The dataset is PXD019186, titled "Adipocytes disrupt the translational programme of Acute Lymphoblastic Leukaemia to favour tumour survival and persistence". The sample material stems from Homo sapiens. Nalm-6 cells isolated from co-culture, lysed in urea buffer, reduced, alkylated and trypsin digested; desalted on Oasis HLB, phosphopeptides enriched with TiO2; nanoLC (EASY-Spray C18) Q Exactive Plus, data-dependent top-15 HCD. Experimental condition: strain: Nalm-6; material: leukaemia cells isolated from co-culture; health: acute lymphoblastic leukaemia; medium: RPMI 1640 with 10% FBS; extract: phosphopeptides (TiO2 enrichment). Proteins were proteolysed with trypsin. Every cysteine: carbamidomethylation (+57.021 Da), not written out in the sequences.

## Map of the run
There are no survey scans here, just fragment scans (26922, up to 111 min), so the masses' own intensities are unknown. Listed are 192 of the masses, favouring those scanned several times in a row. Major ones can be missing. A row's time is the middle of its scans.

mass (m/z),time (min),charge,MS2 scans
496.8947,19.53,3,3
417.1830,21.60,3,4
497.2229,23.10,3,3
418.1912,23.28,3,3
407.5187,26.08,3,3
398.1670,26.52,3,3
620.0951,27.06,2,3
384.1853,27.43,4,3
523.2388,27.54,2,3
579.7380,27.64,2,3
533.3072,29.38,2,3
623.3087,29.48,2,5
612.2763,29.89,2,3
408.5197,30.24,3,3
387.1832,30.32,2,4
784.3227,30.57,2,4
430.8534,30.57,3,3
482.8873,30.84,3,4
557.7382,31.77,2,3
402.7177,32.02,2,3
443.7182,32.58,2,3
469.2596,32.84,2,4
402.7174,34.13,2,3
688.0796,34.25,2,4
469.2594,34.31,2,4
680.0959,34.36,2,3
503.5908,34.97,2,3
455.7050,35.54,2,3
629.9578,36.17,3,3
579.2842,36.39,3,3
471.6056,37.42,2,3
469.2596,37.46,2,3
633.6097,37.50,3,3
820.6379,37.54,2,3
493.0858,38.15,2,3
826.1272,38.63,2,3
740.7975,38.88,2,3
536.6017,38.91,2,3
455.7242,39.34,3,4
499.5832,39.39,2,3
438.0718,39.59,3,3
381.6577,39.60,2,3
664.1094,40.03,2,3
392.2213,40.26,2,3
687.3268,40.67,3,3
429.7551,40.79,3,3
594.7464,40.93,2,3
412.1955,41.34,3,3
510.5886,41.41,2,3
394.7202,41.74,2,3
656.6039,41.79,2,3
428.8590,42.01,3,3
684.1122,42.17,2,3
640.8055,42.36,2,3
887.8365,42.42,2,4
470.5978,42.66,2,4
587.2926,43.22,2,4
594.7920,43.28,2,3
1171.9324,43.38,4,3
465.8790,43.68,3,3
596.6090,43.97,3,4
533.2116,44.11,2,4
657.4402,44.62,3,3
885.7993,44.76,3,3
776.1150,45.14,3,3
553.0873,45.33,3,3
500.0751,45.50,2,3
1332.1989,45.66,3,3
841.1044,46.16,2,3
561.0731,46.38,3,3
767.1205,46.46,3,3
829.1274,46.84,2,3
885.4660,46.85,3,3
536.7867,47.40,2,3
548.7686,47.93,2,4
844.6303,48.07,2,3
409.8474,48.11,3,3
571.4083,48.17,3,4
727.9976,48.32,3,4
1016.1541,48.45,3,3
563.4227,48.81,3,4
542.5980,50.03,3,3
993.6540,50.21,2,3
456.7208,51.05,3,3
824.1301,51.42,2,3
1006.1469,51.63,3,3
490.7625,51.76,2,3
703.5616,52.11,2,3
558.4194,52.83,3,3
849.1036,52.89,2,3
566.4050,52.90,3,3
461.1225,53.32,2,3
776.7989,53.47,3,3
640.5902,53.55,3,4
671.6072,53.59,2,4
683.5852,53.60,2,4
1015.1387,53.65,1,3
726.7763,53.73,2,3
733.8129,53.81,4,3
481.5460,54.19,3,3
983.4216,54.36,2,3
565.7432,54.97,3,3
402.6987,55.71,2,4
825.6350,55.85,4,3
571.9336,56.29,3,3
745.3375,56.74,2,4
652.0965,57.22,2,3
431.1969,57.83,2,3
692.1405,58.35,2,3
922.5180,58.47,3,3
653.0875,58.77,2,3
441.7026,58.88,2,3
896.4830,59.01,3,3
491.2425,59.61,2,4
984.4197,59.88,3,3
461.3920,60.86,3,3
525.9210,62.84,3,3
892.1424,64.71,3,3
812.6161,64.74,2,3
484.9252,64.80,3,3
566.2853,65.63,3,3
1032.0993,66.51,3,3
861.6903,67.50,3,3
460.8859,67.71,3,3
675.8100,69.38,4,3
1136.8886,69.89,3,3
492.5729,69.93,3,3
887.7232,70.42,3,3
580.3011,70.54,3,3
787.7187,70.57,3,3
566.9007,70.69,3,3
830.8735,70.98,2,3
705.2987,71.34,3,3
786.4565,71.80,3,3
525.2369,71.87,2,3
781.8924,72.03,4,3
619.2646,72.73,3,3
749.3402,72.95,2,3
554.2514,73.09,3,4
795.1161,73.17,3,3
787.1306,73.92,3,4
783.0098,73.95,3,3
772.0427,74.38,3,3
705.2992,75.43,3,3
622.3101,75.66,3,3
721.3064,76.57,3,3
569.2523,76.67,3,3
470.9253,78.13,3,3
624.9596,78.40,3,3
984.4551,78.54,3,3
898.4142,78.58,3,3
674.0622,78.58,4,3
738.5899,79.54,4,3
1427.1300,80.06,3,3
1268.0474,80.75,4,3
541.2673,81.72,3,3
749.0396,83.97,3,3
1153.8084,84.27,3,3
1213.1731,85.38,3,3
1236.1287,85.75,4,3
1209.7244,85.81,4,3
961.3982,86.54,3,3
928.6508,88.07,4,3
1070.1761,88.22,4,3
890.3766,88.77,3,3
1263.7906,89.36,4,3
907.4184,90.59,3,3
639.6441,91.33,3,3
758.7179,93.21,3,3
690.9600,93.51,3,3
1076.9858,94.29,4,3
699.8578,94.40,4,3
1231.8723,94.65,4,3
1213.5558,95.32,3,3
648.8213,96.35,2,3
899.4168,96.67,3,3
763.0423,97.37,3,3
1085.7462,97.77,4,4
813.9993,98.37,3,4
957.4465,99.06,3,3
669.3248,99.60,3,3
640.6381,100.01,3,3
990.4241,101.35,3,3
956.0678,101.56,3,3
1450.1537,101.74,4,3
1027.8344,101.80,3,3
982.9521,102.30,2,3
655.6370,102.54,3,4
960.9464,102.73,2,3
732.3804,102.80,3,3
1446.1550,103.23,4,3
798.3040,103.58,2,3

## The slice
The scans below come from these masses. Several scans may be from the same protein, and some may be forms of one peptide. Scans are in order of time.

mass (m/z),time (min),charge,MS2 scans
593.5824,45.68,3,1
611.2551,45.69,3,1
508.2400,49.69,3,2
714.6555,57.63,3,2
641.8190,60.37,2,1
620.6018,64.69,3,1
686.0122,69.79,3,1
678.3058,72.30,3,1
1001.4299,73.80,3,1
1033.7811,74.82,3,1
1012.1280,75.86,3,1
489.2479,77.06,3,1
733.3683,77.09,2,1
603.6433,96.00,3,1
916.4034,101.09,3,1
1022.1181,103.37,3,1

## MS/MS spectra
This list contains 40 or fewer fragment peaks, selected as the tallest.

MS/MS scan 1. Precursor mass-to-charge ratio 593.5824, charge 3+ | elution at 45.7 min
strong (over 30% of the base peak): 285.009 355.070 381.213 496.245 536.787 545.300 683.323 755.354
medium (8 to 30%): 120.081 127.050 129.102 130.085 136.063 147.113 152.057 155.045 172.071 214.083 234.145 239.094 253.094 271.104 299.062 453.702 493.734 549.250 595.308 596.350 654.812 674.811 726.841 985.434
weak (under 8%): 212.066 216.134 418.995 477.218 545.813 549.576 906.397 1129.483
Call: GNGSGGSRENS[Phospho]TVDFSK (prob. 0.60); or GNGSGGS[Phospho]RENSTVDFSK (prob. 0.25); or GNGSGGSRENST[Phospho]VDFSK (prob. 0.10)
Protein: Isoform 3 of Sodium bicarbonate cotransporter 3 (SLC4A7, Q9Y6M7-3) (or a close relative)
Peak assignments (first sequence): 683.323 (y13-H3PO4++); 755.354 (y15-H3PO4++); 496.245 (y4); 381.213 (y3); 726.841 (y14-H3PO4++); 234.145 (y2); 147.113 (y1); 129.102 (y1-H2O); 172.071 (b2); 654.812 (y12-H3PO4++); 595.308 (y5); 120.081 (immonium F); 155.045 (b2-NH3); 130.085 (y1-NH3); 212.066 (b3-NH3); 216.134 (y2-H2O)

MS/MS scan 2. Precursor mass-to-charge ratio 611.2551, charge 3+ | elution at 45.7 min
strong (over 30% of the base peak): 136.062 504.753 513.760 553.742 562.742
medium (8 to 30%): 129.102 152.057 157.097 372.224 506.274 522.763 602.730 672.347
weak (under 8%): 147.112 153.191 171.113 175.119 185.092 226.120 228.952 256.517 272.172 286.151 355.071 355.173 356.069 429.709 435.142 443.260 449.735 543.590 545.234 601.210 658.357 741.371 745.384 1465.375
Call: SPGST[Phospho]PTT[Phospho]PTSSQAPQK (prob. 0.35); or SPGS[Phospho]TPTT[Phospho]PTSSQAPQK (prob. 0.15); or SPGSTPTT[Phospho]PT[Phospho]SSQAPQK (prob. 0.15); or S[Phospho]PGSTPTT[Phospho]PTSSQAPQK (prob. 0.05); or anything else (prob. 0.30)
Protein: Nuclear pore complex protein Nup214 (NUP214, P35658), if the peptide is right
Peak assignments (first sequence): 513.760 (y10-H3PO4++); 553.742 (y10-H2O++); 129.102 (y1-H2O); 372.224 (y3); 157.097 (a2); 147.112 (y1); 745.384 (y7); 185.092 (b2); 443.260 (y4); 658.357 (y6); 226.120 (internal PQ)

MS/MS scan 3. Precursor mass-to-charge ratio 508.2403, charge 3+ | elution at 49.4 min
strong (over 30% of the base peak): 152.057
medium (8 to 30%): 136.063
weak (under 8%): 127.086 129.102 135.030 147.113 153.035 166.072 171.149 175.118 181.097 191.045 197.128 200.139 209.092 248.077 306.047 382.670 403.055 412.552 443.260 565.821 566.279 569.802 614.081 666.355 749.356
Call: IT[Phospho]PPAAKPGS[Phospho]PQAK (prob. 0.90)
Protein: Nuclear pore complex protein Nup214 (NUP214, P35658)
Peak assignments: 129.102 (y1-H2O); 666.355 (y7-H3PO4); 443.260 (y4); 200.139 (y2-H2O); 197.128 (b2-H3PO4); 147.113 (y1); 382.670 (y7++); 566.279 (y11++); 565.821 (y12-H3PO4++)

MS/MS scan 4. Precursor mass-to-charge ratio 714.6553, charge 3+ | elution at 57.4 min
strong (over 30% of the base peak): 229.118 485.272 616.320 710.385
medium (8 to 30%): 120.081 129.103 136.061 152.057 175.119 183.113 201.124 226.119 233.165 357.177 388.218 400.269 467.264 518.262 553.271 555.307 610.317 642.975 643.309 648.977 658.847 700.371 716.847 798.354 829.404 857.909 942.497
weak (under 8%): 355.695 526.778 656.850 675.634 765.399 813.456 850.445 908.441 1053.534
Call: LDTGPQS[Phospho]LSGKST[Phospho]PQPPSGK (prob. 0.20); or LDTGPQS[Phospho]LSGKS[Phospho]TPQPPSGK (prob. 0.15); or LDTGPQSLS[Phospho]GKST[Phospho]PQPPSGK (prob. 0.15); or LDTGPQSLS[Phospho]GKS[Phospho]TPQPPSGK (prob. 0.10); or anything else (prob. 0.40)
Protein: General transcription factor IIF subunit 1 (GTF2F1, P35269), if the peptide is right
Peak assignments (first sequence): 485.272 (y5); 710.385 (y7); 229.118 (b2); 226.119 (internal PQ); 716.847 (y14-H3PO4++); 201.124 (a2); 829.404 (y16-H3PO4++); 388.218 (y4); 467.264 (y5-H2O); 129.103 (y1-H2O); 857.909 (y17-H3PO4++); 908.441 (y18-H3PO4++); 355.695 (y7++)

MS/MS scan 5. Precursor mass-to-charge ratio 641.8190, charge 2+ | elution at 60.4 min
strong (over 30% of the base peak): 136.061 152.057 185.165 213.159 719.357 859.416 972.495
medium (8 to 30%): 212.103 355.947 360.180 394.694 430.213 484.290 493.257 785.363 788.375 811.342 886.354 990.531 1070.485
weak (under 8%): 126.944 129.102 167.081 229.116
Call: VILAS[Phospho]PETSSAK (prob. 0.90)
Protein: Nuclear receptor subfamily 2 group C member 2 (NR2C2, P49116)
Peak assignments: 185.165 (a2); 859.416 (y9-H3PO4); 719.357 (y7); 213.159 (b2); 972.495 (y10-H3PO4); 788.375 (y8-H3PO4); 394.694 (y8-H3PO4++); 493.257 (y5); 1070.485 (y10); 886.354 (y8); 360.180 (y7++); 430.213 (y9-H3PO4++); 129.102 (y1-H2O)

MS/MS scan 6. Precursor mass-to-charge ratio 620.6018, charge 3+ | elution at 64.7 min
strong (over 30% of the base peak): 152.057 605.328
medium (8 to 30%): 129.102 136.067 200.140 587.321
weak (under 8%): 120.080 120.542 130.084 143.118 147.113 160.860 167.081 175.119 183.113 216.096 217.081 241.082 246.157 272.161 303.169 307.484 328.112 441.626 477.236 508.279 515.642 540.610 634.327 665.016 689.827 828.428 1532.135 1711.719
Call: VATLNSEEES[Phospho]DPPTYK (prob. 0.55); or VATLNS[Phospho]EEESDPPTYK (prob. 0.30)
Protein: Vigilin (HDLBP, Q00341)
Peak assignments (first sequence): 605.328 (y5); 129.102 (y1-H2O); 587.321 (y5-H2O); 303.169 (y5++); 508.279 (y4); 272.161 (b3); 147.113 (y1); 143.118 (a2); 130.084 (y1-NH3); 217.081 (internal SE)

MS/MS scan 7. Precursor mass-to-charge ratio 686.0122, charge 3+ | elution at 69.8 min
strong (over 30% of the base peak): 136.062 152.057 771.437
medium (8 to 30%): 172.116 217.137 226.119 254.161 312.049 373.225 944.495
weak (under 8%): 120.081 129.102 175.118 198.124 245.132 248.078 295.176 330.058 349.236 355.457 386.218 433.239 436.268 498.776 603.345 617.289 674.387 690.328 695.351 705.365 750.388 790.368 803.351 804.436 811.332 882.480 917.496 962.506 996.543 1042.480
Call: RPLS[Phospho]GPDVGTPQPAGLASGAK (prob. 0.90)
Protein: Serine/threonine-protein kinase PAK 4 (PAK4, O96013)
Peak assignments: 771.437 (y9); 226.119 (internal PAG); 254.161 (b2); 705.365 (b7-H3PO4); 996.543 (y11); 962.506 (b10-H3PO4); 129.102 (y1-H2O); 603.345 (y7); 803.351 (b7); 175.118 (b3-H2O++); 882.480 (y10-NH3); 436.268 (b4-H3PO4); 804.436 (b8-H3PO4); 1042.480 (b10-H2O); 674.387 (y8); 433.239 (y5); 498.776 (y11++); 386.218 (y9++); 349.236 (b3-H2O)

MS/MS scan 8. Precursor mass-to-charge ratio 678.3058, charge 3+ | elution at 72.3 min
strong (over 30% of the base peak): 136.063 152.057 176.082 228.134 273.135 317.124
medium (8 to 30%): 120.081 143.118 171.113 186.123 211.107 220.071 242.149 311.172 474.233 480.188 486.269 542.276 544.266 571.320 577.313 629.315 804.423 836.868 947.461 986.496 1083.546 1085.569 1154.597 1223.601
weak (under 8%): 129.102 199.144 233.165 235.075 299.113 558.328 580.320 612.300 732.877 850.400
Call: no confident match

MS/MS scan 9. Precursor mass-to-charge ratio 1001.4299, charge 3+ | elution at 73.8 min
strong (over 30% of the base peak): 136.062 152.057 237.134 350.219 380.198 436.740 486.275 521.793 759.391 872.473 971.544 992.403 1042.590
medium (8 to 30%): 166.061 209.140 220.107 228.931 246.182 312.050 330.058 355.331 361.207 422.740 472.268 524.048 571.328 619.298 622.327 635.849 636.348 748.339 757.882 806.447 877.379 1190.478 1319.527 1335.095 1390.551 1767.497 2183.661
Call: VHISGQHLVAVEEDAES[Phospho]EDEEEEDVK (prob. 0.99)
Protein: Nucleophosmin (NPM1, P06748)
Peak assignments: 237.134 (b2); 521.793 (b10++); 436.740 (b8++); 486.275 (b9++); 380.198 (b7++); 971.544 (b9); 872.473 (b8); 350.219 (b3); 1042.590 (b10); 992.403 (y8); 759.391 (b7); 246.182 (y2); 877.379 (y7); 757.882 (b14++); 1190.478 (y10-H3PO4); 571.328 (b11++); 619.298 (y5); 1390.551 (y12-H3PO4); 209.140 (a2); 361.207 (y3); 748.339 (y6); 635.849 (b12++); 622.327 (b6)

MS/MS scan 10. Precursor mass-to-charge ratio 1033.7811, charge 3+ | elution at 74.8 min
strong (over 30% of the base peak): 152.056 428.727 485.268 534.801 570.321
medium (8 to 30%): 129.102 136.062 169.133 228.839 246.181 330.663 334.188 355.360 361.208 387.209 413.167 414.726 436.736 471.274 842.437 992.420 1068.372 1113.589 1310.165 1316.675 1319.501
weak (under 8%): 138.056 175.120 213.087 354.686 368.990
Relative to scan 9, the neutral mass is about 97.05 Da heavier. The peaks in common include scan 9's y2, y3 and y8. Shifted by that mass, divided by the ion's charge: scan 9's b2 to 334.188 (b3 here), b7++ to 428.727 (b8++ here), b8++ to 485.268 (b9++ here), b9++ to 534.801 (b10++ here), b10++ to 570.321 (b11++ here).
Call: PVHISGQHLVAVEEDAES[Phospho]EDEEEEDVK (prob. 0.90)
Protein: Nucleophosmin (NPM1, P06748)
Peak assignments: 570.321 (b11++); 534.801 (b10++); 485.268 (b9++); 428.727 (b8++); 334.188 (b3); 246.181 (y2); 129.102 (y1-H2O); 992.420 (y8); 1319.501 (y11-H3PO4); 361.208 (y3); 169.133 (a2)

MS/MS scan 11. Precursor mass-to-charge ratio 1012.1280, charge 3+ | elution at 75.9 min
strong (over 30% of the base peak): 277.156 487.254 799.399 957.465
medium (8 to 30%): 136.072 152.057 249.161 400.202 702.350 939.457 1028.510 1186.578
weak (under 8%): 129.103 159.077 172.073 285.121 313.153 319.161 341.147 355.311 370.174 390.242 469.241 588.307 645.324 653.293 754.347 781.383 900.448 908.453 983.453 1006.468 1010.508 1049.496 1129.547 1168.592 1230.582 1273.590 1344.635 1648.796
Call: IYISNTFS[Phospho]PSKAEGDSAGTAGTPGGTPAGDK (prob. 0.80); or IYISNTFSPS[Phospho]KAEGDSAGTAGTPGGTPAGDK (prob. 0.15)
Protein: SWI/SNF-related matrix-associated actin-dependent regulator of chromatin subfamily D member 2 (SMARCD2, Q92925)
Peak assignments (first sequence): 799.399 (y9); 487.254 (y5); 277.156 (b2); 957.465 (y11); 249.161 (a2); 1186.578 (y14); 1028.510 (y12); 702.350 (y8); 400.202 (y9++); 939.457 (y11-H2O); 781.383 (y9-H2O); 645.324 (y7); 900.448 (y10); 319.161 (y3); 341.147 (internal PAGD); 1129.547 (y13); 469.241 (y5-H2O); 313.153 (internal GTPG); 129.103 (y1-H2O); 1006.468 (prec-NH3+++); 390.242 (b3); 588.307 (y6); 908.453 (b8-H3PO4); 1344.635 (y16); 1230.582 (y27-H3PO4++); 159.077 (internal SA); 1049.496 (y24-H3PO4++); 1010.508 (y12-H2O)

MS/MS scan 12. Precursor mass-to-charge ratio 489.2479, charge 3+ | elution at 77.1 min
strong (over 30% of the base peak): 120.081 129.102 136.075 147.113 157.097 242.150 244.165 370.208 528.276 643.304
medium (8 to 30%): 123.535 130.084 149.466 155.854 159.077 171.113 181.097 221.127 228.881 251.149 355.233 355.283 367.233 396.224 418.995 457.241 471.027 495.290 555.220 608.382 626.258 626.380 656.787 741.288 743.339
Call: IQIVTAVDASGS[Phospho]PK (prob. 0.98)
Protein: Nuclear receptor subfamily 2 group C member 2 (NR2C2, P49116)
Peak assignments: 643.304 (y7-H3PO4); 244.165 (y2); 242.150 (b2); 370.208 (y4-H3PO4); 129.102 (y1-H2O); 147.113 (y1); 157.097 (y3-H3PO4++); 528.276 (y6-H3PO4); 159.077 (internal AS); 457.241 (y5-H3PO4); 741.288 (y7); 355.233 (b3); 555.220 (y5); 626.258 (y6); 626.380 (b6); 608.382 (b6-H2O); 171.113 (internal AV); 130.084 (y1-NH3)

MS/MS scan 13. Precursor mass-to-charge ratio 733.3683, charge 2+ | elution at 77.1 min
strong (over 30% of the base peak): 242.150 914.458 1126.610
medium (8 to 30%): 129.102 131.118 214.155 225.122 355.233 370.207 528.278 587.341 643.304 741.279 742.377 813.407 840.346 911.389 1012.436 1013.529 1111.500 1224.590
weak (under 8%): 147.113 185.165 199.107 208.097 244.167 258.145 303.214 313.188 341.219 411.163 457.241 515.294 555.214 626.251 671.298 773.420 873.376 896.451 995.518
The same neutral mass as scan 12, at another charge and at about the same time. Shared peaks include scan 12's b2, b3, y1, y2, y5, y6 and y7.
Call: IQIVTAVDASGS[Phospho]PK (prob. 0.99)
Protein: Nuclear receptor subfamily 2 group C member 2 (NR2C2, P49116)
Peak assignments: 242.150 (b2); 914.458 (y10-H3PO4); 1126.610 (y12-H3PO4); 1013.529 (y11-H3PO4); 355.233 (b3); 1012.436 (y10); 225.122 (b2-NH3); 1224.590 (y12); 1111.500 (y11); 813.407 (y9-H3PO4); 528.278 (y6-H3PO4); 643.304 (y7-H3PO4); 742.377 (y8-H3PO4); 840.346 (y8); 911.389 (y9); 214.155 (a2); 129.102 (y1-H2O); 741.279 (y7); 370.207 (y4-H3PO4); 457.241 (y5-H3PO4); 626.251 (y6); 244.167 (y2); 147.113 (y1); 313.188 (y3-H3PO4); 555.214 (y5); 411.163 (y3); 341.219 (internal QIV)

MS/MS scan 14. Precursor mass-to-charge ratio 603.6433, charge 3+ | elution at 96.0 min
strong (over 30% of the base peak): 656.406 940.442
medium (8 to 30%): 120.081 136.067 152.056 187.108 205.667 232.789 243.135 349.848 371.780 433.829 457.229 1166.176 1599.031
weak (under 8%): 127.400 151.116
Call: TLSADAS[Phospho]VNTLPVVVSR (prob. 0.20); or TLS[Phospho]ADASVNTLPVVVSR (prob. 0.15); or T[Phospho]LSADASVNTLPVVVSR (prob. 0.15); or TLSADASVNT[Phospho]LPVVVSR (prob. 0.10); or anything else (prob. 0.40)
Protein: La-related protein 4B (LARP4B, Q92615), if the peptide is right
Peak assignments (first sequence): 656.406 (y6)

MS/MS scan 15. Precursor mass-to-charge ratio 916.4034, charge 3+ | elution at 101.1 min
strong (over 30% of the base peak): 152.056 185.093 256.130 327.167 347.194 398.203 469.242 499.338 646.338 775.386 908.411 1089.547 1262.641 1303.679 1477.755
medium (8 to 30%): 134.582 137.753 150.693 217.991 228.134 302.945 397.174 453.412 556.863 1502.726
Call: MTNNEDSLS[Phospho]PTSSTLSNLELDAAEK (prob. 0.65); or MTNNEDS[Phospho]LSPTSSTLSNLELDAAEK (prob. 0.15); or MT[Phospho]NNEDSLSPTSSTLSNLELDAAEK (prob. 0.05); or anything else (prob. 0.15)
Protein: Myocardin-related transcription factor B (MRTFB, Q9ULH7), if the peptide is right
Peak assignments (first sequence): 1089.547 (y10); 775.386 (y7); 347.194 (y3); 1477.755 (y14); 646.338 (y6); 1303.679 (y12)

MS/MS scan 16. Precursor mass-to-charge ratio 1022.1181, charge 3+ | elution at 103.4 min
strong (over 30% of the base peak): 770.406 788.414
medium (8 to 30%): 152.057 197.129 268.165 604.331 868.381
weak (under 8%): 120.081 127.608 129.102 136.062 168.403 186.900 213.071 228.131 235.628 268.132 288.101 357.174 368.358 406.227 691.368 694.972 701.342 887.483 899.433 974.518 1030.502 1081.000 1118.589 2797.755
Call: LTALNDSSLDLSMDSDNS[Phospho]MSVPSPTSATK (prob. 0.30); or LTALNDSSLDLS[Phospho]MDSDNSMSVPSPTSATK (prob. 0.25); or LTALNDSSLDLSMDS[Phospho]DNSMSVPSPTSATK (prob. 0.25); or anything else (prob. 0.20)
Protein: Poly(A) polymerase alpha (PAPOLA, P51003), if the peptide is right
Peak assignments (first sequence): 788.414 (y8); 770.406 (y8-H2O); 604.331 (y6); 268.165 (b3-H2O); 197.129 (b2-H2O); 887.483 (y9); 974.518 (y10); 406.227 (y4); 1030.502 (b10); 357.174 (internal PTSA); 691.368 (y7); 129.102 (y1-H2O)

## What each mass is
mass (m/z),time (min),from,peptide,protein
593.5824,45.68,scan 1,GNGSGGSRENS[Phospho]TVDFSK (site uncertain),SLC4A7 (or a close relative)
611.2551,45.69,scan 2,SPGST[Phospho]PTT[Phospho]PTSSQAPQK (only a guess),"NUP214, if the peptide is right"
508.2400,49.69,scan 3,IT[Phospho]PPAAKPGS[Phospho]PQAK,NUP214
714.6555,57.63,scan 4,LDTGPQS[Phospho]LSGKST[Phospho]PQPPSGK (only a guess),"GTF2F1, if the peptide is right"
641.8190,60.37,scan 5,VILAS[Phospho]PETSSAK,NR2C2
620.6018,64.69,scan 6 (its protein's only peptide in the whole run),VATLNSEEES[Phospho]DPPTYK (site uncertain),HDLBP (rests on one peptide)
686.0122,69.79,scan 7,RPLS[Phospho]GPDVGTPQPAGLASGAK,PAK4
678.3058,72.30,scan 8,not assigned,-
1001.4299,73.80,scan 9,VHISGQHLVAVEEDAES[Phospho]EDEEEEDVK,NPM1
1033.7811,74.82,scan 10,PVHISGQHLVAVEEDAES[Phospho]EDEEEEDVK,NPM1
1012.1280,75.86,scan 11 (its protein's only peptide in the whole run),IYISNTFS[Phospho]PSKAEGDSAGTAGTPGGTPAGDK (site uncertain),SMARCD2 (rests on one peptide)
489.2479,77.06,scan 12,IQIVTAVDASGS[Phospho]PK,NR2C2
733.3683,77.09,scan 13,IQIVTAVDASGS[Phospho]PK,NR2C2
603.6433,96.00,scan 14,TLSADAS[Phospho]VNTLPVVVSR (only a guess),"LARP4B, if the peptide is right"
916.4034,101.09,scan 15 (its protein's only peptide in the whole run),MTNNEDSLS[Phospho]PTSSTLSNLELDAAEK (uncertain),"MRTFB, if the peptide is right (rests on one peptide)"
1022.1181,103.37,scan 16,LTALNDSSLDLSMDSDNS[Phospho]MSVPSPTSATK (only a guess),"PAPOLA, if the peptide is right"

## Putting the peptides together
- Scans 5, 12 and 13: 2 peptides of Nuclear receptor subfamily 2 group C member 2 (NR2C2, P49116). These scans cover residues 35-48 and 64-75 of its 596 residues.
- Scans 9 and 10: 2 peptides of Nucleophosmin (NPM1, P06748). These scans cover residues 108-134 of its 294 residues.